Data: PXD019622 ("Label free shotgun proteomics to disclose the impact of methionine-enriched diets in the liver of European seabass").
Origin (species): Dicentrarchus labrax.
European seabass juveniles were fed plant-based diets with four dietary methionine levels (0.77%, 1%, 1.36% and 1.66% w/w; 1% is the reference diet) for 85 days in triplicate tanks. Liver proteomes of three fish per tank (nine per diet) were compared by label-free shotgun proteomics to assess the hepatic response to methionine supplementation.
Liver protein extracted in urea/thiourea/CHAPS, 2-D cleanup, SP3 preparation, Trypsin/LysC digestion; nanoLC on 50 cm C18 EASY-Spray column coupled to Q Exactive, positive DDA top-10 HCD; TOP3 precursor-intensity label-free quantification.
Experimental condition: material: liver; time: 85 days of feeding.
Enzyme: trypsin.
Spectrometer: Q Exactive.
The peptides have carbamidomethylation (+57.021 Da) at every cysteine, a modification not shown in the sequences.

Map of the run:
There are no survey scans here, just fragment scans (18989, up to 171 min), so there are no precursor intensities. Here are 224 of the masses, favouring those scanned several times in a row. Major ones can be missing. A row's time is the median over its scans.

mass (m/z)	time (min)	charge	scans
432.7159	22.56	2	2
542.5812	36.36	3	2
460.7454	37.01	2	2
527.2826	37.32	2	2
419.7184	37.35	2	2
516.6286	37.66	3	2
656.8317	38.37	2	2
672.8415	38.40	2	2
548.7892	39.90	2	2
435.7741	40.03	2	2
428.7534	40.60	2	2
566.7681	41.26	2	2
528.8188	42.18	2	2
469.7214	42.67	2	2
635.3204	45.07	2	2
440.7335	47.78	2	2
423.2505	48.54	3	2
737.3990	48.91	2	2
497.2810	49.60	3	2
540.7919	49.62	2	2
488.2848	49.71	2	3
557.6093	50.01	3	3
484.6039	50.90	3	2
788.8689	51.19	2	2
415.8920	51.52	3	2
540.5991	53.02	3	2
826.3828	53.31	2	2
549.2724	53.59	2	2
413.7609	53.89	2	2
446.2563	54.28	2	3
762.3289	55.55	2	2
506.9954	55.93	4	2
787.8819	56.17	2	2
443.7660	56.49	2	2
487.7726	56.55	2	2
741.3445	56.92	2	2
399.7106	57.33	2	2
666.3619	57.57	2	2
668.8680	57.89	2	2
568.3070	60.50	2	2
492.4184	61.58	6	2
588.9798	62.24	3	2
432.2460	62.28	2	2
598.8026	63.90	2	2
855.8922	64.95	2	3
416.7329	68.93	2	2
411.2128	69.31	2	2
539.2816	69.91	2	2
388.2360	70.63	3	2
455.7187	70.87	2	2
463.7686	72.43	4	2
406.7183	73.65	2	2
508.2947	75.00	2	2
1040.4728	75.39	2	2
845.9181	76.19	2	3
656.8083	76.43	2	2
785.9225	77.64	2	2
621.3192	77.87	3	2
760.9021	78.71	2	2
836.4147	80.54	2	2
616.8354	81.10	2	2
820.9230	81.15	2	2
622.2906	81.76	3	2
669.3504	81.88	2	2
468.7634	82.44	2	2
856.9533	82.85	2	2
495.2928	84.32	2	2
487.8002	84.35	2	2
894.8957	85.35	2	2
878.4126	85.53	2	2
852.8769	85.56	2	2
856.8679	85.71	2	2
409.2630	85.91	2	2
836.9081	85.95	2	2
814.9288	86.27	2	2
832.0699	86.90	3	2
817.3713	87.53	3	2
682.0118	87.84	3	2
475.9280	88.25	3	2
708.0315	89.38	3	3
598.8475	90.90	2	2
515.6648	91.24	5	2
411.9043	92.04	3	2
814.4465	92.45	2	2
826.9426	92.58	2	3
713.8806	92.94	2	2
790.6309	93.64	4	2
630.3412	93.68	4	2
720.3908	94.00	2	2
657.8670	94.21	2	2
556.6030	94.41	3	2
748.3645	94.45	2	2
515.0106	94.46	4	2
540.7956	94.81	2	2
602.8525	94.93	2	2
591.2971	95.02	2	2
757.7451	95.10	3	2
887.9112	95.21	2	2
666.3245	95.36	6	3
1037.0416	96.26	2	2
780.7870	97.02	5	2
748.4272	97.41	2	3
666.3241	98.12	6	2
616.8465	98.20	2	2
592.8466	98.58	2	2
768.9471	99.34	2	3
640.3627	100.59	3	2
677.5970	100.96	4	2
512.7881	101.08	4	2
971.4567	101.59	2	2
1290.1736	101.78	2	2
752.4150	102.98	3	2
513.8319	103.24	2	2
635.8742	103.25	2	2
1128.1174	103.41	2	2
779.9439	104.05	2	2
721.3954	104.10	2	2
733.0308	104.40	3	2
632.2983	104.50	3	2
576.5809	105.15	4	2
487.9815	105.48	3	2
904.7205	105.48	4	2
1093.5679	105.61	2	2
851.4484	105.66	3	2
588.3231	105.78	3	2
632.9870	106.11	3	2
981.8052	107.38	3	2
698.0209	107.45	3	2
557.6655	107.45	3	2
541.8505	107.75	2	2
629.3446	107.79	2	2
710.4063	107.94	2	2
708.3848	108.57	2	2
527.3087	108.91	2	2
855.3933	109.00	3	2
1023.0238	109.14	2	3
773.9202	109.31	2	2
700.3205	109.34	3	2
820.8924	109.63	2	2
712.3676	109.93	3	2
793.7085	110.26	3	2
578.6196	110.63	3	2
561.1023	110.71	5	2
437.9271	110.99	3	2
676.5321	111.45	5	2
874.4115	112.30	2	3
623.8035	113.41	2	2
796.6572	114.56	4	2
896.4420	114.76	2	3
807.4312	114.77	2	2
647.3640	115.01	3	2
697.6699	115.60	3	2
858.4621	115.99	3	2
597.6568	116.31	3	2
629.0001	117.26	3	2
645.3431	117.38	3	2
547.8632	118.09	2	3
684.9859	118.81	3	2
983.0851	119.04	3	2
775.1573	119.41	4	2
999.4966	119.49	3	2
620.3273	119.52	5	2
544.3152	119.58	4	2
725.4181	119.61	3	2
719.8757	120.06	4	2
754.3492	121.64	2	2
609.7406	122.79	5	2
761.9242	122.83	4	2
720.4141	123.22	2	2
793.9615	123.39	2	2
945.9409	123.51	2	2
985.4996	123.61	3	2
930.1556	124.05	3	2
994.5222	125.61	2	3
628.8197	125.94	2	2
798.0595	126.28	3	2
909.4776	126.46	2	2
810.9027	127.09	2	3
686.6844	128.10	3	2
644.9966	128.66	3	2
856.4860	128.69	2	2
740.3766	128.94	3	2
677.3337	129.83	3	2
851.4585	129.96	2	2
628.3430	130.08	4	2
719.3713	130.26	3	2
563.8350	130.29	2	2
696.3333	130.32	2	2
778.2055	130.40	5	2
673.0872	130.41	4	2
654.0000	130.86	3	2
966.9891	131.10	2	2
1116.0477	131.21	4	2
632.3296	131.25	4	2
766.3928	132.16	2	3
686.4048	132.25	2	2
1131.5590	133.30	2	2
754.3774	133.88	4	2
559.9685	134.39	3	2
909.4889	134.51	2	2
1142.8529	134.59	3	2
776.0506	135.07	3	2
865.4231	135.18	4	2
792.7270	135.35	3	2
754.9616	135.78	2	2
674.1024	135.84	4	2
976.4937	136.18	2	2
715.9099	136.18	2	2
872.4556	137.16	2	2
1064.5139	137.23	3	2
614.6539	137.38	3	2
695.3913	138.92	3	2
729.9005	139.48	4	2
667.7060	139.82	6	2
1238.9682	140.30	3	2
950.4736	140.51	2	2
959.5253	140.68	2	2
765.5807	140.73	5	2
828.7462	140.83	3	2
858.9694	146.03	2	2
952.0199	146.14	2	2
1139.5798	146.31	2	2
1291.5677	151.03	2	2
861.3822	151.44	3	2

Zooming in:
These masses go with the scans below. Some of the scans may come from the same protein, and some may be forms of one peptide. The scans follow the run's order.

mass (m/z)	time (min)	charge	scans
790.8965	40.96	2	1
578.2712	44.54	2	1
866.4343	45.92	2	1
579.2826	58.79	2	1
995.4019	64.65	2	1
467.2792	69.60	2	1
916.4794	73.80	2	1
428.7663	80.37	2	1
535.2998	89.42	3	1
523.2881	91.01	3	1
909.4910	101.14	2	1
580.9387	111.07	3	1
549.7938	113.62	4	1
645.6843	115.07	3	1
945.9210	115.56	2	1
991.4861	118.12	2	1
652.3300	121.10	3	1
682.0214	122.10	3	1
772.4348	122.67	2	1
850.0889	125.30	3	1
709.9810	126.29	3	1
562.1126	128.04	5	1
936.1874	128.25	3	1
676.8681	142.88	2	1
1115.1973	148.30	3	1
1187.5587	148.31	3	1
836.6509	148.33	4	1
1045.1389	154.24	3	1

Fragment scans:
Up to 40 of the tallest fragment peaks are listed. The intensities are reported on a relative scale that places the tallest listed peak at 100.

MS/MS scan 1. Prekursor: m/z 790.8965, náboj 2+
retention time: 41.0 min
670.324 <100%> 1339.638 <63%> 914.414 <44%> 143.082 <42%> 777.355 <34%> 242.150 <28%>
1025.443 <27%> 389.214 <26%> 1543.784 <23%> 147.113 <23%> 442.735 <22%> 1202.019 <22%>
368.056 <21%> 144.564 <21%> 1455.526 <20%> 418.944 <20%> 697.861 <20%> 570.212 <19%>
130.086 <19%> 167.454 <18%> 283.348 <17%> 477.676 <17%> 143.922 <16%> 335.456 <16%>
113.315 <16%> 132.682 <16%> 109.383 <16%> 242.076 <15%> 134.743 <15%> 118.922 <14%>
First choice: AAVPSIQHCLDNGAK
Confidence in the match: 0.90
Lower-ranked matches: none
From: Phosphoglycerate kinase (pgk1, A0A8C4IFY6)
Fragment annotation: 130.086 = y1-NH3, 143.082 = b2, 147.113 = y1, 242.150 = b3, 389.214 = y4, 670.324 = y12(2+), 777.355 = y7, 914.414 = y8, 1025.443 = y9-NH3, 1339.638 = y12

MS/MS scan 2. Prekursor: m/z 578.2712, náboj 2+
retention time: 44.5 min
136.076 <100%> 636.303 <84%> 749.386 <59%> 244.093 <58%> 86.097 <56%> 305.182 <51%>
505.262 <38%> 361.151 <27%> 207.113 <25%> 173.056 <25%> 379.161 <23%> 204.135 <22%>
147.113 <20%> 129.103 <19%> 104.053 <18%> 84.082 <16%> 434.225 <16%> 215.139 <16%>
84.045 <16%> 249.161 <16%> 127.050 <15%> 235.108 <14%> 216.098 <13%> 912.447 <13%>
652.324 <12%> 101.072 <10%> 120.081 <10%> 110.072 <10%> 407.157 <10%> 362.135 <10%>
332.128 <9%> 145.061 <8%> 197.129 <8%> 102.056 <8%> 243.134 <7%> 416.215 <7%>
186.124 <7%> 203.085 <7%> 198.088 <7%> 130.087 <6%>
First choice: GDAYIMAETGK
Confidence in the match: 0.99
Lower-ranked matches: none
From: Proliferation-associated 2G4, a (pa2g4a, A0A8C4EWI4)
Fragment annotation: 84.045 = imm. E-H2O, 84.082 = imm. K-NH3, 86.097 = imm. L/I, 102.056 = imm. E, 104.053 = imm. M, 129.103 = y1-H2O, 130.087 = y1-NH3, 136.076 = imm. Y, 145.061 = a2, 147.113 = y1, 173.056 = b2, 186.124 = y2-H2O, 203.085 = int(MA), 204.135 = y2, 207.113 = int(AY-CO), 216.098 = a3, 235.108 = int(AY), 244.093 = b3, 305.182 = y3, 332.128 = int(MAE), 379.161 = a4, 407.157 = b4, 416.215 = y4-H2O, 434.225 = y4, 505.262 = y5, 636.303 = y6, 749.386 = y7, 912.447 = y8

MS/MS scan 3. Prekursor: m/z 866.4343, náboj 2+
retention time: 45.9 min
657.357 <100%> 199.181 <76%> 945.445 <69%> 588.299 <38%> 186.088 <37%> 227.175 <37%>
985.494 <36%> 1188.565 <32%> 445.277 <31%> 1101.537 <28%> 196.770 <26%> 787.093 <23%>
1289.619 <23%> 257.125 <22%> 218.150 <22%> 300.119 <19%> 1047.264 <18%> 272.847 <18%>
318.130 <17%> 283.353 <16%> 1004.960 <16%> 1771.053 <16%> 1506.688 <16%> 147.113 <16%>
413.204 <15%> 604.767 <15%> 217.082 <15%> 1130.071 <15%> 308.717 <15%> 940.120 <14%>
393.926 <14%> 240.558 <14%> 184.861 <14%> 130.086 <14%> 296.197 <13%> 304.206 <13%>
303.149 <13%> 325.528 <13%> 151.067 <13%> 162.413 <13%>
First choice: LISETSGVCQPDQVAK
Confidence in the match: 0.99
Lower-ranked matches: none
From: 3-dehydrosphinganine reductase (A0A8C4EMS4)
Fragment annotation: 130.086 = y1-NH3, 147.113 = y1, 199.181 = a2, 217.082 = int(SE), 218.150 = y2, 227.175 = b2, 296.197 = b3-H2O, 300.119 = int(SET-H2O), 318.130 = int(SET), 445.277 = y4, 657.357 = y6, 945.445 = y8, 1101.537 = y10, 1188.565 = y11, 1289.619 = y12

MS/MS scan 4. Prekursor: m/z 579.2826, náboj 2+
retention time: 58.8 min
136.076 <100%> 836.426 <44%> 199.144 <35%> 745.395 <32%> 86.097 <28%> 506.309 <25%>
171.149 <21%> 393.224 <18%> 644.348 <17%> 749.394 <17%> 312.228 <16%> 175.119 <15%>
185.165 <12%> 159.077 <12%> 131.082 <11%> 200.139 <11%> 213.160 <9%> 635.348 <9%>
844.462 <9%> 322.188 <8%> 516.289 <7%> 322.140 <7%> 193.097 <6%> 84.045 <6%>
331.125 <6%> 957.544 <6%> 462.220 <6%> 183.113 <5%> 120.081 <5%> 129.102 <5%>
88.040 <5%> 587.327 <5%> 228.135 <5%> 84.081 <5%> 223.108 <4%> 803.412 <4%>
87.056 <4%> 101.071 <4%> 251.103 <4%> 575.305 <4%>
First choice: TGYSNELAFR
Confidence in the match: 0.99
Lower-ranked matches: none
From: Complement component c3-1 (C3, F8R8R0)
Fragment annotation: 84.045 = imm. E-H2O, 86.097 = imm. L/I, 87.056 = imm. N, 120.081 = imm. F, 131.082 = a2, 136.076 = imm. Y, 159.077 = b2, 175.119 = y1, 223.108 = int(YS-CO), 251.103 = int(YS), 322.140 = b3, 322.188 = y2, 331.125 = int(SNE), 393.224 = y3, 506.309 = y4, 635.348 = y5, 749.394 = y6, 836.426 = y7
Probably mixed in: VVLVTGAGGGLGR, charge 2, m/z 578.35; its peaks: 199.144 = b2, 312.228 = b3, 516.289 = y6, 587.327 = y7, 644.348 = y8, 745.395 = y9, 844.462 = y10, 957.544 = y11

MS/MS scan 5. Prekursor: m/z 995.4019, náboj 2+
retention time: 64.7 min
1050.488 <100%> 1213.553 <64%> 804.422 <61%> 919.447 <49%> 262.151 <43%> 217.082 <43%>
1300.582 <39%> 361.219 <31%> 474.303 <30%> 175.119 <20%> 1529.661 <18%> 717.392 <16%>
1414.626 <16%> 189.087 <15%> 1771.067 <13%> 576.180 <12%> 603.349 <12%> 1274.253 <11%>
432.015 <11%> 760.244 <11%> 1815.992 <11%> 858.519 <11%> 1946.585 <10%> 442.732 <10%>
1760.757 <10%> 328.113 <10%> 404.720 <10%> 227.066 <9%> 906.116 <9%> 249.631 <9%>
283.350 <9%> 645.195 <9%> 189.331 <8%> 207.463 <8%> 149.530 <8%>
First choice: SEEDDNSYMDSNEIVSR
Confidence in the match: 0.99
Lower-ranked matches: none
From: a variant or close relative of Complement component c3-1 (C3, F8R8R0)
Fragment annotation: 175.119 = y1, 189.087 = a2, 217.082 = b2, 262.151 = y2, 328.113 = b3-H2O, 361.219 = y3, 474.303 = y4, 576.180 = b5, 603.349 = y5, 717.392 = y6, 804.422 = y7, 919.447 = y8, 1050.488 = y9, 1213.553 = y10, 1300.582 = y11, 1414.626 = y12, 1529.661 = y13

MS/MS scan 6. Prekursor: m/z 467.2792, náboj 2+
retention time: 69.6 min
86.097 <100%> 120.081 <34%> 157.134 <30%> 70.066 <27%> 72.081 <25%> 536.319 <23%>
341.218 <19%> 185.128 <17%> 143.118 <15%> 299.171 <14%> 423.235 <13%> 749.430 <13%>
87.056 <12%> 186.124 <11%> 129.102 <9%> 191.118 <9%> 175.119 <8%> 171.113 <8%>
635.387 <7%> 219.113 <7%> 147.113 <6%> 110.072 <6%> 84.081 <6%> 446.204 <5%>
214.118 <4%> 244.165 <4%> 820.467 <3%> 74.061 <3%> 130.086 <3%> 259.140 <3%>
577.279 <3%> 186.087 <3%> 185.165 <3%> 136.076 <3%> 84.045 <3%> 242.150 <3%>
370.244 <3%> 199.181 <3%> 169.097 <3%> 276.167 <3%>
First choice: LANVLFTR
Confidence in the match: 0.99
Lower-ranked matches: none
From: Uncharacterized protein (LOC127352819, A0A8C4EWM1)
Fragment annotation: 72.081 = imm. V, 74.061 = imm. T, 86.097 = imm. L/I, 87.056 = imm. N, 120.081 = imm. F, 157.134 = a2, 175.119 = y1, 185.128 = b2, 186.087 = int(AN), 186.124 = int(NV-CO), 214.118 = int(NV), 259.140 = y2-NH3, 276.167 = y2, 299.171 = b3, 423.235 = y3, 536.319 = y4, 635.387 = y5, 749.430 = y6, 820.467 = y7

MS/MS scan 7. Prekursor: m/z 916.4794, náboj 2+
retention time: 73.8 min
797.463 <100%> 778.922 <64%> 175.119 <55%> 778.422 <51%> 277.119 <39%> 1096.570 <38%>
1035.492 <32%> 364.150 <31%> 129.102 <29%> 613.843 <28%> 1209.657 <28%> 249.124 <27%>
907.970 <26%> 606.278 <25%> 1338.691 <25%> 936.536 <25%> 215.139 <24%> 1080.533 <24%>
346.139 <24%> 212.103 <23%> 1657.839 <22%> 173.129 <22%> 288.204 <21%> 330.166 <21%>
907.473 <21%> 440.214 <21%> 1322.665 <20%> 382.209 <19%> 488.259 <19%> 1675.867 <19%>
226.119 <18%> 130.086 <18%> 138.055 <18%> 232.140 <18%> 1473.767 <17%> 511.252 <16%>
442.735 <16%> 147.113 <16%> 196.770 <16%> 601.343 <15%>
First choice: FESLELCRPVLQQGR
Confidence in the match: 0.99
Lower-ranked matches: none
From: Clathrin heavy chain (cltca, A0A8P4G7Q3)
Fragment annotation: 175.119 = y1, 232.140 = y2, 249.124 = a2, 277.119 = b2, 330.166 = int(ESL), 346.139 = b3-H2O, 364.150 = b3, 488.259 = y4, 601.343 = y5, 606.278 = b5, 613.843 = y10(2+), 778.422 = y13(2+), 778.922 = y13(2+)+i, 797.463 = y7, 907.473 = prec-H2O(2+), 907.970 = prec-NH3(2+), 936.536 = y8-NH3, 1035.492 = b8, 1096.570 = y9-NH3, 1209.657 = y10-NH3, 1338.691 = y11-NH3, 1657.839 = b14

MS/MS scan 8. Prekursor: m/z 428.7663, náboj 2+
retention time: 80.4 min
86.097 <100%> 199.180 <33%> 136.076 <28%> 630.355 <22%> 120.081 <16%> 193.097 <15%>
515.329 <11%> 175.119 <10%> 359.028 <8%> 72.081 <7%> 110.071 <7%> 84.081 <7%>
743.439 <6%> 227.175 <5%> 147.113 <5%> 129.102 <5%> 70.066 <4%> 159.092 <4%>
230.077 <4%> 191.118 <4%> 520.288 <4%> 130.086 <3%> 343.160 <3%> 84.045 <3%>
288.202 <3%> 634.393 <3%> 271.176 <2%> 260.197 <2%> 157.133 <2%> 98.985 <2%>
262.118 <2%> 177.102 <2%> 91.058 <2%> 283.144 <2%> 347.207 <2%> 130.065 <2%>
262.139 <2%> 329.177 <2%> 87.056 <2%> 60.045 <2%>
First choice: LLDNILR
Confidence in the match: 0.95
Lower-ranked matches: none
From: Canalicular multispecific organic anion transporter 1 (abcc2, A0A8P4K7F6)
Fragment annotation: 86.097 = imm. L/I, 87.056 = imm. N, 175.119 = y1, 199.180 = a2, 227.175 = b2, 230.077 = int(DN), 271.176 = y2-NH3, 288.202 = y2, 343.160 = int(LDN), 515.329 = y4, 630.355 = y5, 743.439 = y6

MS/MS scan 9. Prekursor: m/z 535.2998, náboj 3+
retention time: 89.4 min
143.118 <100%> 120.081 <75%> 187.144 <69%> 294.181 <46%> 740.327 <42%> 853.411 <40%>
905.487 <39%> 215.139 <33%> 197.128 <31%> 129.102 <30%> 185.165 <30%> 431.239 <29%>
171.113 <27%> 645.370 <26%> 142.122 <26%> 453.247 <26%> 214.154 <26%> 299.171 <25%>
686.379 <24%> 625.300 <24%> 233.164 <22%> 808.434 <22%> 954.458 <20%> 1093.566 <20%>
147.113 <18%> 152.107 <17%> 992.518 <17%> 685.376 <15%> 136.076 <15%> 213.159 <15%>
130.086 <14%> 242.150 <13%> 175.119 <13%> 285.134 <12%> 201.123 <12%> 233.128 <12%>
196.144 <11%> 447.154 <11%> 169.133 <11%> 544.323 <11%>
First choice: GIQIVTSPYTIHFK
Confidence in the match: 0.99
Lower-ranked matches: none
From: Complement component c3-1 (C3, F8R8R0)
Fragment annotation: 120.081 = imm. F, 129.102 = y1-H2O, 130.086 = y1-NH3, 136.076 = imm. Y, 143.118 = a2, 147.113 = y1, 171.113 = b2, 185.165 = int(IV-CO), 187.144 = int(TI-CO), 197.128 = int(TI-H2O), 201.123 = int(VT), 213.159 = int(IV), 214.154 = int(IQ-CO), 215.139 = int(TI), 242.150 = int(IQ), 285.134 = int(HF), 294.181 = y2, 299.171 = b3, 431.239 = y3, 453.247 = y7(2+), 544.323 = y4, 645.370 = y5, 808.434 = y6, 905.487 = y7, 992.518 = y8, 1093.566 = y9

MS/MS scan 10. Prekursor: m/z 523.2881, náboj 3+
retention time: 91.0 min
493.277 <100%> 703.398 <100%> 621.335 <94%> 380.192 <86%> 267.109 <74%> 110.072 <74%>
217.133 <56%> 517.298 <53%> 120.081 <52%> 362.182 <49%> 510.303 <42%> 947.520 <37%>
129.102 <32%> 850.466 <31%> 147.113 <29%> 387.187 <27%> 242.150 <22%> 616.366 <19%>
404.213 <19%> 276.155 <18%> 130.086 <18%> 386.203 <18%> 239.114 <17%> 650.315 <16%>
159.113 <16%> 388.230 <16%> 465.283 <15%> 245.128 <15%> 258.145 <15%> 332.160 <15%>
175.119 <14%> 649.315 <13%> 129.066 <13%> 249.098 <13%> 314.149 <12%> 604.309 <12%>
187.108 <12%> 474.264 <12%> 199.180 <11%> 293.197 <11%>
First choice: HELLQPFSVLQEK
Confidence in the match: 0.99
Lower-ranked matches: none
From: Proliferation-associated 2G4, a (pa2g4a, A0A8C4EWI4)
Fragment annotation: 110.072 = imm. H, 120.081 = imm. F, 129.102 = y1-H2O, 130.086 = y1-NH3, 147.113 = y1, 159.113 = int(SV-CO), 187.108 = int(SV), 217.133 = int(PF-CO), 239.114 = a2, 242.150 = int(LQ), 245.128 = int(PF), 249.098 = b2-H2O, 258.145 = y2-H2O, 267.109 = b2, 276.155 = y2, 314.149 = int(PFS-H2O), 332.160 = int(PFS), 362.182 = b3-H2O, 380.192 = b3, 386.203 = y3-H2O, 387.187 = y3-NH3, 404.213 = y3, 465.283 = a4, 474.264 = y8(2+), 493.277 = b4, 517.298 = y4, 604.309 = b5-NH3, 616.366 = y5, 621.335 = b5, 703.398 = y6, 850.466 = y7, 947.520 = y8

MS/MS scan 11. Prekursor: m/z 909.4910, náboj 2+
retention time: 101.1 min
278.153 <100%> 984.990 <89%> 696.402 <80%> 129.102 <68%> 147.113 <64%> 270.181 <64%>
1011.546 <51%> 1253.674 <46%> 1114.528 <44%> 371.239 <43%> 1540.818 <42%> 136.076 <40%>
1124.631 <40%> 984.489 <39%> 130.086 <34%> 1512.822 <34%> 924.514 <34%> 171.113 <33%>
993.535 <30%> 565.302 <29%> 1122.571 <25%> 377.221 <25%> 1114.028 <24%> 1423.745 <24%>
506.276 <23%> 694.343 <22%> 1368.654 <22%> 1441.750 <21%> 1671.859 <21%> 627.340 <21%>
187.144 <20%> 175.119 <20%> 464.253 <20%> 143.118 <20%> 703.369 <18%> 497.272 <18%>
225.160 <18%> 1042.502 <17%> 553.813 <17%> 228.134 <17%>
First choice: TIRPLDVESIETSVMK
Confidence in the match: 0.99
Lower-ranked matches: none
From: Pyruvate dehydrogenase E1 component subunit beta (pdhb, A0A8P4KJZ4)
Fragment annotation: 129.102 = y1-H2O, 130.086 = y1-NH3, 147.113 = y1, 187.144 = a2, 278.153 = y2, 371.239 = b3, 377.221 = y3, 464.253 = y4, 497.272 = b9-H2O(2+), 506.276 = b9(2+), 553.813 = b10-H2O(2+), 565.302 = y5, 627.340 = b11(2+), 694.343 = y6, 696.402 = b6, 924.514 = b8, 993.535 = b9-H2O, 1011.546 = b9, 1122.571 = y10, 1124.631 = b10, 1253.674 = b11, 1423.745 = b13-H2O, 1441.750 = b13, 1512.822 = a14, 1540.818 = b14, 1671.859 = b15

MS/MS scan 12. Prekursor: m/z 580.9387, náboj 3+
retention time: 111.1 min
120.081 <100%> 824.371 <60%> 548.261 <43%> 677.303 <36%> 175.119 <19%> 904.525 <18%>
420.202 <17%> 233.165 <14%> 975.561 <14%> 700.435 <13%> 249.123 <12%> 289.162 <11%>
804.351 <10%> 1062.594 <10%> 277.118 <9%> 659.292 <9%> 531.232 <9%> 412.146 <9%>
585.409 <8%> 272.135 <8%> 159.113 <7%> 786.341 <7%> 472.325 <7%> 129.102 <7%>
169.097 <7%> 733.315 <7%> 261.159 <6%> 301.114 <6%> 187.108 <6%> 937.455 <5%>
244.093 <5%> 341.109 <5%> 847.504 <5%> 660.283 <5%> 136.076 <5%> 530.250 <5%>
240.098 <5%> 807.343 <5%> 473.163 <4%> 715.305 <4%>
First choice: none found
Seems to contain ions of: VSAGFDIALLR, charge 2, m/z 581.34; its peaks: 175.119 = y1, 187.108 = b2, 472.325 = y4, 585.409 = y5, 700.435 = y6, 847.504 = y7, 904.525 = y8, 975.561 = y9, 1062.594 = y10

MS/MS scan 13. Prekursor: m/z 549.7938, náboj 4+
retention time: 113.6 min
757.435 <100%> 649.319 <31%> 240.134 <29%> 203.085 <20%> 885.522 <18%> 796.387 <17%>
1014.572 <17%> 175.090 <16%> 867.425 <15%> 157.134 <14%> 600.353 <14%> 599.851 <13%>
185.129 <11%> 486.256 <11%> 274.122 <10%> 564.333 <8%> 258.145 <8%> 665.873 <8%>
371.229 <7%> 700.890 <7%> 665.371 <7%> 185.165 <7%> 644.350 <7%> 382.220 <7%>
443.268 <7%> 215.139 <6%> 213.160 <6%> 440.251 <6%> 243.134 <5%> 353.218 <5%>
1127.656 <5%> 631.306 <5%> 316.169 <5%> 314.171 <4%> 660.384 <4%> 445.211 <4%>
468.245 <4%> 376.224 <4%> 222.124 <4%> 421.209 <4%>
First choice: KELDYFAMALEKPQRPFL
Confidence in the match: 0.99
Lower-ranked matches: none
From: Phosphoglycerate kinase (pgk1, A0A8C4IFY6)
Fragment annotation: 157.134 = int(AL-CO), 175.090 = int(AM-CO), 185.129 = int(AL), 203.085 = int(AM), 215.139 = int(EL-CO), 240.134 = b2-H2O, 243.134 = int(EL), 258.145 = b2, 274.122 = int(AMA), 314.171 = int(ALE), 316.169 = int(MAL), 353.218 = b3-H2O, 371.229 = b3, 376.224 = y3, 382.220 = int(PQR), 443.268 = y7(2+), 445.211 = int(MALE), 468.245 = b4-H2O, 486.256 = b4, 564.333 = y9(2+), 599.851 = y10(2+), 600.353 = y10(2+)+i, 631.306 = b5-H2O, 649.319 = b5, 660.384 = y5, 665.371 = y11(2+), 665.873 = y11(2+)+i, 700.890 = y12(2+), 757.435 = y6, 796.387 = b6, 867.425 = b7, 1014.572 = y8, 1127.656 = y9

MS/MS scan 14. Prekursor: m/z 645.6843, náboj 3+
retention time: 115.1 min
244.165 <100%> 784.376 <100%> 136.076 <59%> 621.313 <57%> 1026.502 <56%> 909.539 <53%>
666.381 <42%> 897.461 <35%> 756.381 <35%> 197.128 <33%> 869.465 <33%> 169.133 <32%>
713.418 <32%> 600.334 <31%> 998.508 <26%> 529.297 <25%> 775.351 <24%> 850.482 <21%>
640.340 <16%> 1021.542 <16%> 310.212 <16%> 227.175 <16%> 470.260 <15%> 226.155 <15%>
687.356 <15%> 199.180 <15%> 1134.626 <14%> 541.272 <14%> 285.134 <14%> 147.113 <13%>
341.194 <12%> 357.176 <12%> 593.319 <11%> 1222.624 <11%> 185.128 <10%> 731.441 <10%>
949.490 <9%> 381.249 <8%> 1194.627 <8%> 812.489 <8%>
First choice: RFGPYYIEPVIAGLDPK
Confidence in the match: 0.99
Lower-ranked matches: none
From: Proteasome subunit beta (psmb3, A0A8C4F1V1)
Fragment annotation: 136.076 = imm. Y, 147.113 = y1, 169.133 = int(PV-CO), 185.128 = int(IA), 197.128 = int(PV), 226.155 = y2-H2O, 244.165 = y2, 310.212 = int(PVI), 357.176 = int(AGLD), 381.249 = int(PVIA), 529.297 = y5, 593.319 = a5, 600.334 = y6, 621.313 = b5, 713.418 = y7, 756.381 = a6, 784.376 = b6, 812.489 = y8, 869.465 = a7, 897.461 = b7, 909.539 = y9, 998.508 = a8, 1026.502 = b8, 1194.627 = a10, 1222.624 = b10
Probably mixed in: HFATFGNLSTNAAILGNPLVAEHGK, charge 4, m/z 645.59; its peaks: 285.134 = b2, 341.194 = y3, 541.272 = y5, 640.340 = y6, 775.351 = b7, 850.482 = y8, 1021.542 = y10, 1134.626 = y11

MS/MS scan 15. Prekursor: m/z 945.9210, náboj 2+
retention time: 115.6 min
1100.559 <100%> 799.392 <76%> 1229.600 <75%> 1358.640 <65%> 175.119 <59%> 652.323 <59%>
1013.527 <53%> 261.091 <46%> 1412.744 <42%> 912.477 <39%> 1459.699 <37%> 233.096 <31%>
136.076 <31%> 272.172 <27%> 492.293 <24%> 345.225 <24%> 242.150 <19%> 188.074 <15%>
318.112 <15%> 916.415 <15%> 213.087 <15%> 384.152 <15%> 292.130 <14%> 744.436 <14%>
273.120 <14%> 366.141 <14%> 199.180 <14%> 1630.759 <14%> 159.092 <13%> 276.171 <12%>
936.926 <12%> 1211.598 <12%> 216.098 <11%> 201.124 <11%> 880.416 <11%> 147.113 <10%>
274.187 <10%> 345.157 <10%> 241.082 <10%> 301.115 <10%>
First choice: MEGNTEESTLFCFAVR
Confidence in the match: 0.99
Lower-ranked matches: none
From: Clathrin heavy chain (cltca, A0A8P4G7Q3)
Fragment annotation: 175.119 = y1, 216.098 = int(NT), 233.096 = a2, 261.091 = b2, 273.120 = int(GNT), 274.187 = y2, 301.115 = int(EGN), 318.112 = b3, 345.225 = y3, 492.293 = y4, 652.323 = y5, 799.392 = y6, 912.477 = y7, 936.926 = prec-H2O(2+), 1013.527 = y8, 1100.559 = y9, 1211.598 = y10-H2O, 1229.600 = y10, 1358.640 = y11, 1459.699 = y12, 1630.759 = y14

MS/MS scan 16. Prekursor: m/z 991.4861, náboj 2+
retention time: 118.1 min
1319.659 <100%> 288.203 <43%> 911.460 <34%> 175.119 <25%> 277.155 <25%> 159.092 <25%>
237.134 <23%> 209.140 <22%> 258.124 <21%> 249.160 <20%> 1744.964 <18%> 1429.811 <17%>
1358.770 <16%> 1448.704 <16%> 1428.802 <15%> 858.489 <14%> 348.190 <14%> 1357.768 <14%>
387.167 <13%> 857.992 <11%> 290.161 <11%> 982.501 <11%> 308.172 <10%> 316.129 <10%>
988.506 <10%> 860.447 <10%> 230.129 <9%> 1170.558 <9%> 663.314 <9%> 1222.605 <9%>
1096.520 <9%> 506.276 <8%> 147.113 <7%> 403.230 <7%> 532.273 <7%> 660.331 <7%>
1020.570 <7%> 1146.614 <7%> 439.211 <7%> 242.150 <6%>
First choice: LYAWEPSFQTQVEDIR
Confidence in the match: 0.99
Lower-ranked matches: none
From: Canalicular multispecific organic anion transporter 1 (abcc2, A0A8P4K7F6)
Fragment annotation: 159.092 = imm. W, 175.119 = y1, 230.129 = int(AW-CO), 249.160 = a2, 258.124 = int(AW), 277.155 = b2, 288.203 = y2, 316.129 = int(WE), 348.190 = b3, 387.167 = int(AWE), 403.230 = y3, 532.273 = y4, 660.331 = y11(2+), 663.314 = b5, 860.447 = y7, 988.506 = y8, 1222.605 = y10, 1319.659 = y11, 1448.704 = y12

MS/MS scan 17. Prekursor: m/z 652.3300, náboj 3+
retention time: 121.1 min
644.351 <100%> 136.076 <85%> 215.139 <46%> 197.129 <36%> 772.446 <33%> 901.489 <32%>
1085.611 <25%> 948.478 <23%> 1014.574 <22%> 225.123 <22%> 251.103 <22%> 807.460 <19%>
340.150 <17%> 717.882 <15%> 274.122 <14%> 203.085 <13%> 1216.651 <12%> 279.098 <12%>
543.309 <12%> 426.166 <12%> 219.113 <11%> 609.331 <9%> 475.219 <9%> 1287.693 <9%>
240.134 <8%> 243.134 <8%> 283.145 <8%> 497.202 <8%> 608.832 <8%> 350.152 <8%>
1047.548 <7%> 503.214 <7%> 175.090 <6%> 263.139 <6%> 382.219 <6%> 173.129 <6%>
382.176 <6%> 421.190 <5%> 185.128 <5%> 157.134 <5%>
First choice: ELDYFAMALEKPQRPF
Confidence in the match: 0.99
Lower-ranked matches: none
From: Phosphoglycerate kinase (pgk1, A0A8C4IFY6)
Fragment annotation: 136.076 = imm. Y, 157.134 = int(AL-CO), 175.090 = int(AM-CO), 185.128 = int(AL), 203.085 = int(AM), 215.139 = a2, 219.113 = int(FA), 225.123 = b2-H2O, 243.134 = b2, 251.103 = int(DY-CO), 263.139 = y2, 274.122 = int(AMA), 279.098 = int(DY), 340.150 = b3-H2O, 350.152 = int(FAM), 382.176 = int(YFA), 382.219 = int(PQR), 421.190 = int(FAMA), 426.166 = int(DYF), 497.202 = int(DYFA), 503.214 = b4-H2O, 543.309 = y9(2+), 608.832 = y10(2+), 609.331 = y10(2+)+i, 644.351 = y5, 717.882 = y12(2+), 772.446 = y6, 901.489 = y7, 1014.574 = y8, 1085.611 = y9, 1216.651 = y10, 1287.693 = y11

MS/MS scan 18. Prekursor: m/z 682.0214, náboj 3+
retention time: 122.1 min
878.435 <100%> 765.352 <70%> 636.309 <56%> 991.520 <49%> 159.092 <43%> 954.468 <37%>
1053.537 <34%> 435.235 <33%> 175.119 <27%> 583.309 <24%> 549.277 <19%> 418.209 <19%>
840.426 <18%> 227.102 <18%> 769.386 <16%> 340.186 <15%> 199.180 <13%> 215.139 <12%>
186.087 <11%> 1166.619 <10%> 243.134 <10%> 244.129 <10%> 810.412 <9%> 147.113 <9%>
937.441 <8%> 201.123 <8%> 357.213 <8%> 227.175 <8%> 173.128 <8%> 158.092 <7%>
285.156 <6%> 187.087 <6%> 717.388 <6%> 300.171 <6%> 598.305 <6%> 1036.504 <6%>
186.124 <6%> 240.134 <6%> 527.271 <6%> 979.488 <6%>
First choice: KDPELWANVLLESNPYR
Confidence in the match: 0.99
Lower-ranked matches: none
From: Clathrin heavy chain (cltca, A0A8P4G7Q3)
Fragment annotation: 158.092 = y1-NH3, 159.092 = imm. W, 175.119 = y1, 186.087 = int(AN), 199.180 = int(LL-CO), 215.139 = int(EL-CO), 227.102 = b2-NH3, 227.175 = int(LL), 243.134 = int(EL), 244.129 = b2, 285.156 = int(ANV), 300.171 = int(LW), 340.186 = int(PEL), 418.209 = y3-NH3, 435.235 = y3, 527.271 = b9(2+), 549.277 = y4, 583.309 = b5, 636.309 = y5, 765.352 = y6, 769.386 = b6, 840.426 = b7, 878.435 = y7, 937.441 = b8-NH3, 954.468 = b8, 991.520 = y8, 1036.504 = b9-NH3, 1053.537 = b9, 1166.619 = b10

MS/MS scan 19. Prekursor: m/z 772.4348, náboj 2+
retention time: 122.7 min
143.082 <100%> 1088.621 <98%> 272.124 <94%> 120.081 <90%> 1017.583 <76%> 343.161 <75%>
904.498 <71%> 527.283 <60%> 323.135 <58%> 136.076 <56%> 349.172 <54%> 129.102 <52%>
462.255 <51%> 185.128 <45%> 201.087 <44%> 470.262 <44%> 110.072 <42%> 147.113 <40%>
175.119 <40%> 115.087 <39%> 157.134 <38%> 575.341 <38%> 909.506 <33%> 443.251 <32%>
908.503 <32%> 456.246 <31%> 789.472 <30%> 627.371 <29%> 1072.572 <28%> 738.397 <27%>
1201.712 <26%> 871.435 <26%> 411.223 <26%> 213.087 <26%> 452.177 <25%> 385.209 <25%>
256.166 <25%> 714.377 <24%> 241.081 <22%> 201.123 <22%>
First choice: AAEALAIDTLLISDK
Confidence in the match: 0.99
Lower-ranked matches: none
From: Protein pelota homolog (pelo, A0A8P4KBG5)
Fragment annotation: 115.087 = a2, 129.102 = y1-H2O, 143.082 = b2, 147.113 = y1, 157.134 = int(AL-CO), 185.128 = int(AL), 201.087 = int(AE), 201.123 = int(IS), 256.166 = int(ALA), 272.124 = b3, 343.161 = b4, 349.172 = y3, 385.209 = int(AEAL), 443.251 = int(IDTL), 456.246 = b5, 462.255 = y4, 527.283 = b6, 575.341 = y5, 789.472 = y7, 904.498 = y8, 1017.583 = y9, 1088.621 = y10, 1201.712 = y11

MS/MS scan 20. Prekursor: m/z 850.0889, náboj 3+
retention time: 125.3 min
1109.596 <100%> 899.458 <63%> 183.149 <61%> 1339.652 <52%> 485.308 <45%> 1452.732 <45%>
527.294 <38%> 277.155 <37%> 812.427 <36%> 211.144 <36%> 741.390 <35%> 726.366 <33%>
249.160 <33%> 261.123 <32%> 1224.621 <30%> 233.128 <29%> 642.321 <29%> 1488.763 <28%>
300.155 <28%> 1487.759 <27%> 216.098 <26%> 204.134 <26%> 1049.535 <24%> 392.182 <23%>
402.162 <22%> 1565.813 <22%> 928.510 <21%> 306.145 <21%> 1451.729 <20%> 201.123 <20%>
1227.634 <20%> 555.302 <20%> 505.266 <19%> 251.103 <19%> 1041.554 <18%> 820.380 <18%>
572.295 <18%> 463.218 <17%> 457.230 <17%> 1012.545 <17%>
First choice: AAYSQADIYLLDDPLSAVDSHVGK
Confidence in the match: 0.99
Lower-ranked matches: none
From: Canalicular multispecific organic anion transporter 1 (abcc2, A0A8P4K7F6)
Fragment annotation: 183.149 = int(PL-CO), 201.123 = int(LS), 204.134 = y2, 211.144 = int(PL), 216.098 = int(SQ), 249.160 = int(IY-CO), 251.103 = int(YS), 277.155 = int(IY), 300.155 = int(ADI), 306.145 = b3, 392.182 = int(DIY), 402.162 = int(SQAD), 457.230 = int(LLDD), 463.218 = int(ADIY), 505.266 = int(DIYL), 527.294 = y5, 555.302 = y11(2+), 642.321 = y6, 741.390 = y7, 812.427 = y8, 820.380 = b8, 899.458 = y9, 1012.545 = y10, 1109.596 = y11, 1224.621 = y12, 1339.652 = y13, 1452.732 = y14, 1565.813 = y15

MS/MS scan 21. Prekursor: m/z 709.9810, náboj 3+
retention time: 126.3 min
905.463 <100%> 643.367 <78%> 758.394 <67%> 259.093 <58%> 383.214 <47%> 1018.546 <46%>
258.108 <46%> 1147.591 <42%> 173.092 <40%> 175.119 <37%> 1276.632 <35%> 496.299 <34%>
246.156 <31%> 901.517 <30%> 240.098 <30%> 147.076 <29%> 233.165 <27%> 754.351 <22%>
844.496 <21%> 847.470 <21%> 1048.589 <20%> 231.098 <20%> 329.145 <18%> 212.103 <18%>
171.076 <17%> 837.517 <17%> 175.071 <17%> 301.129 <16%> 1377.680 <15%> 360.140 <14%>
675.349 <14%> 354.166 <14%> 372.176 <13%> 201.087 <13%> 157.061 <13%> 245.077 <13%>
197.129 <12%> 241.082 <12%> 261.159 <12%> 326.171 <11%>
First choice: SSTAEDCTEELFDFLHAR
Confidence in the match: 0.99
Lower-ranked matches: none
From: Cytochrome b-c1 complex subunit 6 (uqcrh, A0A8P4FZV8)
Fragment annotation: 147.076 = a2, 157.061 = b2-H2O, 173.092 = int(TA), 175.071 = b2, 175.119 = y1, 201.087 = int(AE), 231.098 = int(TE), 233.165 = int(LF-CO), 241.082 = int(EE-H2O), 245.077 = int(ED), 246.156 = y2, 258.108 = b3-H2O, 259.093 = int(EE), 261.159 = int(LF), 329.145 = b4-H2O, 354.166 = int(EEL-H2O), 360.140 = int(TEE), 372.176 = int(EEL), 383.214 = y3, 496.299 = y4, 643.367 = y5, 758.394 = y6, 905.463 = y7, 1018.546 = y8, 1147.591 = y9, 1276.632 = y10, 1377.680 = y11

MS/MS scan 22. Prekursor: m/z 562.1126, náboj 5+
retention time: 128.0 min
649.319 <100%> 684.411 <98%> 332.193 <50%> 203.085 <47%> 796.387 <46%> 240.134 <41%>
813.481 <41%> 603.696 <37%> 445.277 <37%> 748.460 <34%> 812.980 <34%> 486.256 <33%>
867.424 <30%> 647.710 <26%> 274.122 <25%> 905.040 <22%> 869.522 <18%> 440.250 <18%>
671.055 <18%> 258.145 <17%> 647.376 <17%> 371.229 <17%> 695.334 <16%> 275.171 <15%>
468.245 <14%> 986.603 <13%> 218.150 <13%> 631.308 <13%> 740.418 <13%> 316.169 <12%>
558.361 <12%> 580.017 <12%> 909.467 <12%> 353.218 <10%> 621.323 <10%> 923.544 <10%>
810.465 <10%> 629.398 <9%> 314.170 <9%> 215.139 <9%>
Relative to scan 13, the neutral mass is about 610.38 Da heavier. The peaks in common include that scan's b2, b3, b4, b5, b6 and b7. Moved by the same mass, divided by the ion's charge: that scan's y3 to 986.603 (y10 here), y7(2+) to 748.460 (y14(2+) here), y9(2+) to 869.522 (y16(2+) here), y10(2+) to 905.040 (y17(2+) here).
First choice: KELDYFAMALEKPQRPFLAILGGAK
Confidence in the match: 0.95
Lower-ranked matches: none
From: Phosphoglycerate kinase (pgk1, A0A8C4IFY6)
Fragment annotation: 203.085 = int(AM), 218.150 = y2, 240.134 = b2-H2O, 258.145 = b2, 274.122 = int(AMA), 275.171 = y3, 314.170 = int(ALE), 316.169 = int(MAL), 332.193 = y4, 353.218 = b3-H2O, 371.229 = b3, 445.277 = y5, 468.245 = b4-H2O, 486.256 = b4, 558.361 = y6, 580.017 = y16(3+), 603.696 = y17(3+), 621.323 = a5, 629.398 = y7, 631.308 = b5-H2O, 647.376 = y18(3+), 647.710 = y18(3+)+i, 649.319 = b5, 671.055 = y19(3+), 684.411 = y13(2+), 748.460 = y14(2+), 796.387 = b6, 812.980 = y15(2+), 813.481 = y15(2+)+i, 867.424 = b7, 869.522 = y16(2+), 905.040 = y17(2+), 986.603 = y10

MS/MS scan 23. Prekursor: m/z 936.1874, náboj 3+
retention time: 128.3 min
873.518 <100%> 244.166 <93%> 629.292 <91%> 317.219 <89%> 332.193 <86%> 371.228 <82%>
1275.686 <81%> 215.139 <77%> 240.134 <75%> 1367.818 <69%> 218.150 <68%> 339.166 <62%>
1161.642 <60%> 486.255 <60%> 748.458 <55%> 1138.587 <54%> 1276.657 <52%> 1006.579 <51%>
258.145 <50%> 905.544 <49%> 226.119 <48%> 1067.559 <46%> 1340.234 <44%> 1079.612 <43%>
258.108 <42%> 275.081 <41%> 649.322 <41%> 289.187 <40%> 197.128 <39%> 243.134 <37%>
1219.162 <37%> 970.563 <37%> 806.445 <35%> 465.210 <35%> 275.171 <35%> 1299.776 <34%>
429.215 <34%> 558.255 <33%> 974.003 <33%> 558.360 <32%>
Same neutral mass as scan 22, in a different charge state and at about the same time. Shared peaks include scan 22's b3, b4, b5, y2, y3, y4, y6 and y14(2+).
First choice: KELDYFAMALEKPQRPFLAILGGAK
Confidence in the match: 0.90
Lower-ranked matches: none
From: Phosphoglycerate kinase (pgk1, A0A8C4IFY6)
Fragment annotation: 218.150 = y2, 240.134 = b2-H2O, 258.145 = b2, 275.171 = y3, 332.193 = y4, 371.228 = b3, 486.255 = b4, 558.360 = y6, 649.322 = b5, 748.458 = y14(2+), 970.563 = y18(2+), 1079.612 = y20(2+), 1367.818 = y13

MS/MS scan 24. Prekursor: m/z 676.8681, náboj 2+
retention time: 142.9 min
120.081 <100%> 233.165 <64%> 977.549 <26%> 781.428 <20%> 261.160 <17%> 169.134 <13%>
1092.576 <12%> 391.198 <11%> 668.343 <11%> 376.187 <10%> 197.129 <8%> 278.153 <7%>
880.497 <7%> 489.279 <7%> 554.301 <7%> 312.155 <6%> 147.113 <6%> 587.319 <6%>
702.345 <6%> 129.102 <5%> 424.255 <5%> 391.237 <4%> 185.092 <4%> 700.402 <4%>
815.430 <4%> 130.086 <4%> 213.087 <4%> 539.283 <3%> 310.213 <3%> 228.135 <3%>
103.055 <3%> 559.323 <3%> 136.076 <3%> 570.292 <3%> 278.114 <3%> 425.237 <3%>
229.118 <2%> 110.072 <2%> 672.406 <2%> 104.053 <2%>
First choice: FLDPVLNYLMK
Confidence in the match: 0.99
Lower-ranked matches: none
From: Transportin-3 (A0A8C4I2U3)
Fragment annotation: 104.053 = imm. M, 120.081 = imm. F, 129.102 = y1-H2O, 130.086 = y1-NH3, 136.076 = imm. Y, 147.113 = y1, 169.134 = int(PV-CO), 185.092 = int(DP-CO), 197.129 = int(PV), 213.087 = int(DP), 228.135 = int(LN), 229.118 = int(LD), 233.165 = a2, 261.160 = b2, 278.114 = int(NY), 278.153 = y2, 310.213 = int(PVL), 312.155 = int(DPV), 376.187 = b3, 391.198 = int(LNY), 391.237 = y3, 424.255 = int(PVLN), 425.237 = int(LDPV), 489.279 = y8(2+), 554.301 = y4, 587.319 = int(PVLNY), 668.343 = y5, 700.402 = int(PVLNYL), 781.428 = y6, 880.497 = y7, 977.549 = y8, 1092.576 = y9

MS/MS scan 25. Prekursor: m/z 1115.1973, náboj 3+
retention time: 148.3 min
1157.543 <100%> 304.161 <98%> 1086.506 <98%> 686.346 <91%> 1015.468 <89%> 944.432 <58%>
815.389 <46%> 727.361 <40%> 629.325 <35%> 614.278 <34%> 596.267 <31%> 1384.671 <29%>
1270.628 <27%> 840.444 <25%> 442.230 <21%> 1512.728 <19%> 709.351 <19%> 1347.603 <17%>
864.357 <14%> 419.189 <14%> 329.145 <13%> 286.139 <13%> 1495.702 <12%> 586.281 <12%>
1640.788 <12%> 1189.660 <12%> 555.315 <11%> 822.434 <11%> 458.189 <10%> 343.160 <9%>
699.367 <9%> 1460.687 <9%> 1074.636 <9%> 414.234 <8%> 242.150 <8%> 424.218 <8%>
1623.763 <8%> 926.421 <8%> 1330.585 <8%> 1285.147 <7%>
First choice: GDLGDGVIIGMSSMEQLQQNLAAAEEGPLDER
Confidence in the match: 0.99
Lower-ranked matches: none
From: Aldo-keto reductase family 7, member A3 (aflatoxin aldehyde reductase) (akr7a3, A0A8P4GHN6)
Fragment annotation: 242.150 = int(QL), 286.139 = b3, 304.161 = y2, 329.145 = int(GDGV), 343.160 = b4, 419.189 = y3, 458.189 = b5, 586.281 = a7, 596.267 = b7-H2O, 614.278 = b7, 629.325 = y5, 686.346 = y6, 699.367 = a8, 709.351 = b8-H2O, 727.361 = b8, 815.389 = y7, 822.434 = b9-H2O, 840.444 = b9, 926.421 = y8-H2O, 944.432 = y8, 1015.468 = y9, 1086.506 = y10, 1157.543 = y11, 1270.628 = y12, 1384.671 = y13, 1495.702 = y14-NH3, 1512.728 = y14, 1623.763 = y15-NH3, 1640.788 = y15

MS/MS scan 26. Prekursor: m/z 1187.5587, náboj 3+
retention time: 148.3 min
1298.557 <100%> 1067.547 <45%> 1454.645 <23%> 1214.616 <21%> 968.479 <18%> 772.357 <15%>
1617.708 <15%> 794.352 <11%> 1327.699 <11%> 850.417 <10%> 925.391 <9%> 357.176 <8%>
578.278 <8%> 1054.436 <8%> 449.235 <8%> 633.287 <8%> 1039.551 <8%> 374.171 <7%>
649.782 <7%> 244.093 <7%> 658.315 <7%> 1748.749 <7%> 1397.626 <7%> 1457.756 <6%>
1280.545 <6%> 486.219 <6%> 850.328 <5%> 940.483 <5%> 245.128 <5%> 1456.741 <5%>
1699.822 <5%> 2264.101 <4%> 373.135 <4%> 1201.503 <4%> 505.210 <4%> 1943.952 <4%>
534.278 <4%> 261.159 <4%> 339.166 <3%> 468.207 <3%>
First choice: SAIRDDNPVVFLENELMYGVPFEMSEESQSK
Confidence in the match: 0.99
Lower-ranked matches: none
From: Pyruvate dehydrogenase E1 component subunit beta (pdhb, A0A8P4KJZ4)
Fragment annotation: 244.093 = int(EN), 245.128 = int(PF), 261.159 = int(FL), 339.166 = int(LEN-H2O), 357.176 = int(LEN), 373.135 = int(ENE), 374.171 = int(ELM), 449.235 = y4, 486.219 = int(LENE), 505.210 = int(PFEM), 534.278 = b10(2+), 578.278 = y5, 649.782 = y11(2+), 658.315 = b6, 772.357 = b7, 794.352 = y7, 850.417 = b15(2+), 925.391 = y8, 940.483 = a9, 968.479 = b9, 1039.551 = a10, 1054.436 = y9, 1067.547 = b10, 1201.503 = y10, 1214.616 = b11, 1280.545 = y11-H2O, 1298.557 = y11, 1327.699 = b12, 1397.626 = y12, 1454.645 = y13, 1456.741 = b13, 1457.756 = b13+i, 1617.708 = y14, 1699.822 = b15, 1748.749 = y15, 1943.952 = b17

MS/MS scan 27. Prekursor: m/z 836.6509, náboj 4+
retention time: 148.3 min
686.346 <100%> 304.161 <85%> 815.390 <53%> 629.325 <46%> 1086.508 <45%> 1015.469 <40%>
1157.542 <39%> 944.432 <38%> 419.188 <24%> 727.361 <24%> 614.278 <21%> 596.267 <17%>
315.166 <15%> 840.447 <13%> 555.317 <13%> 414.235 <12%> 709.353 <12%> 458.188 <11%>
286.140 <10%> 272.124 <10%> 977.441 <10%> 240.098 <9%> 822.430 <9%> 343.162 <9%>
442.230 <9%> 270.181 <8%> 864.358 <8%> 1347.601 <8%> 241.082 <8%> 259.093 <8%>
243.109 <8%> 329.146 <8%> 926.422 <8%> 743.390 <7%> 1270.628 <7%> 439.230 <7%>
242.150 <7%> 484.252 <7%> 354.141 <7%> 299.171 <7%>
The same neutral mass as scan 25, at another charge and at about the same time. The peaks in common include scan 25's y5, y6, y7, y8, y9, y10, y11 and y12.
First choice: GDLGDGVIIGMSSMEQLQQNLAAAEEGPLDER
Confidence in the match: 0.99
Lower-ranked matches: none
From: Aldo-keto reductase family 7, member A3 (aflatoxin aldehyde reductase) (akr7a3, A0A8P4GHN6)
Fragment annotation: 241.082 = int(EE-H2O), 242.150 = int(QL), 243.109 = int(QN), 259.093 = int(EE), 270.181 = int(GVI), 272.124 = int(DGV), 286.140 = b3, 299.171 = int(NLA), 304.161 = y2, 315.166 = y5(2+), 329.146 = int(GDGV), 343.162 = b4, 419.188 = y3, 458.188 = b5, 484.252 = int(LQQN), 596.267 = b7-H2O, 614.278 = b7, 629.325 = y5, 686.346 = y6, 709.353 = b8-H2O, 727.361 = b8, 815.390 = y7, 822.430 = b9-H2O, 840.447 = b9, 926.422 = y8-H2O, 944.432 = y8, 1015.469 = y9, 1086.508 = y10, 1157.542 = y11, 1270.628 = y12

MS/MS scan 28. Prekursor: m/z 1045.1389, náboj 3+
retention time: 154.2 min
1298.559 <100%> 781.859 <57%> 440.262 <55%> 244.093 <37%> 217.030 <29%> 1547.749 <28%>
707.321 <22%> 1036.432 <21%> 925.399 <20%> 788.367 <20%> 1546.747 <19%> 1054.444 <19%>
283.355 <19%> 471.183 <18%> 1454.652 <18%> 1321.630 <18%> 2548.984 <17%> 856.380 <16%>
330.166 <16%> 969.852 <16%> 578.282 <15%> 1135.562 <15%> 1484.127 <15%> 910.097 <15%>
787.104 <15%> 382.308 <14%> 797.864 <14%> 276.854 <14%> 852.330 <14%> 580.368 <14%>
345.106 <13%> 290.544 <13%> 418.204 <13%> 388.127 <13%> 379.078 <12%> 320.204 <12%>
Against scan 26, the neutral mass is about 427.26 Da lighter. Shared peaks include scan 26's y5, y8, y9, y11 and y13. Shifted by that mass: that scan's b7 to 345.106 (b3 here).
First choice: DDNPVVFLENELMYGVPFEMSEESQSK
Confidence in the match: 0.90
Lower-ranked matches: none
From: Pyruvate dehydrogenase E1 component subunit beta (pdhb, A0A8P4KJZ4)
Fragment annotation: 345.106 = b3, 578.282 = y5, 707.321 = y6, 925.399 = y8, 1036.432 = y9-H2O, 1054.444 = y9, 1298.559 = y11, 1454.652 = y13

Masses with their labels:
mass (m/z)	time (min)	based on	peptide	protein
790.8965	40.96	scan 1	AAVPSIQHCLDNGAK	pgk1
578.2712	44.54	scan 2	GDAYIMAETGK	pa2g4a
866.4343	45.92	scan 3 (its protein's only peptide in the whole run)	LISETSGVCQPDQVAK	3-dehydrosphinganine reductase (A0A8C4EMS4) (rests on one peptide)
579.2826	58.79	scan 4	TGYSNELAFR	Complement component c3-1 (F8R8R0)
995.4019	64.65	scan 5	SEEDDNSYMDSNEIVSR	a variant or close relative of Complement component c3-1 (F8R8R0)
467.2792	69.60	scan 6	LANVLFTR	Uncharacterized protein (A0A8C4EWM1)
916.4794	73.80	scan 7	FESLELCRPVLQQGR	cltca
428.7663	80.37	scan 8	LLDNILR	abcc2
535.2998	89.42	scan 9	GIQIVTSPYTIHFK	Complement component c3-1 (F8R8R0)
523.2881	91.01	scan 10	HELLQPFSVLQEK	pa2g4a
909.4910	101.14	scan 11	TIRPLDVESIETSVMK	pdhb
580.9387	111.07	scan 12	unlabelled	-
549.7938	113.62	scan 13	KELDYFAMALEKPQRPFL	pgk1
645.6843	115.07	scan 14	RFGPYYIEPVIAGLDPK	psmb3
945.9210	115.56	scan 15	MEGNTEESTLFCFAVR	cltca
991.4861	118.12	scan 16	LYAWEPSFQTQVEDIR	abcc2
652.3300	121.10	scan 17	ELDYFAMALEKPQRPF	pgk1
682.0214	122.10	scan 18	KDPELWANVLLESNPYR	cltca
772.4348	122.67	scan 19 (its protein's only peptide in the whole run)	AAEALAIDTLLISDK	pelo (rests on one peptide)
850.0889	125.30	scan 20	AAYSQADIYLLDDPLSAVDSHVGK	abcc2
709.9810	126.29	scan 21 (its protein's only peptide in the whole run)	SSTAEDCTEELFDFLHAR	uqcrh (rests on one peptide)
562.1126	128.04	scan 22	KELDYFAMALEKPQRPFLAILGGAK	pgk1
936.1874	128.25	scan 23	KELDYFAMALEKPQRPFLAILGGAK	pgk1
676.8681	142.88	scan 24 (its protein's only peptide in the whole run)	FLDPVLNYLMK	Transportin-3 (A0A8C4I2U3) (rests on one peptide)
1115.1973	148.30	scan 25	GDLGDGVIIGMSSMEQLQQNLAAAEEGPLDER	akr7a3
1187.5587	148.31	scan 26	SAIRDDNPVVFLENELMYGVPFEMSEESQSK	pdhb
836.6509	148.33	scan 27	GDLGDGVIIGMSSMEQLQQNLAAAEEGPLDER	akr7a3
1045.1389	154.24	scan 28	DDNPVVFLENELMYGVPFEMSEESQSK	pdhb

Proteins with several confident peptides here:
- Scans 1, 13, 17, 22 and 23: 4 peptides of Phosphoglycerate kinase (pgk1, A0A8C4IFY6). These scans cover residues 42-56 and 193-217 of its 418 residues.
- Scans 2 and 10: 2 peptides of Proliferation-associated 2G4, a (pa2g4a, A0A8C4EWI4). These scans cover residues 50-60 and 297-309 of its 391 residues.
- Scans 4, 5 and 9: 3 peptides of Complement component c3-1 (C3, F8R8R0) or of its close relatives.
- Scans 7, 15 and 18: 3 peptides of Clathrin heavy chain (cltca, A0A8P4G7Q3). These scans cover residues 206-221, 430-444 and 951-967 of its 1685 residues.
- Scans 8, 16 and 20: 3 peptides of Canalicular multispecific organic anion transporter 1 (abcc2, A0A8P4K7F6). These scans cover residues 562-577, 822-845 and 1096-1102 of its 1581 residues.
- Scans 11, 26 and 28: 3 peptides of Pyruvate dehydrogenase E1 component subunit beta (pdhb, A0A8P4KJZ4). These scans cover residues 190-220 and 271-286 of its 360 residues.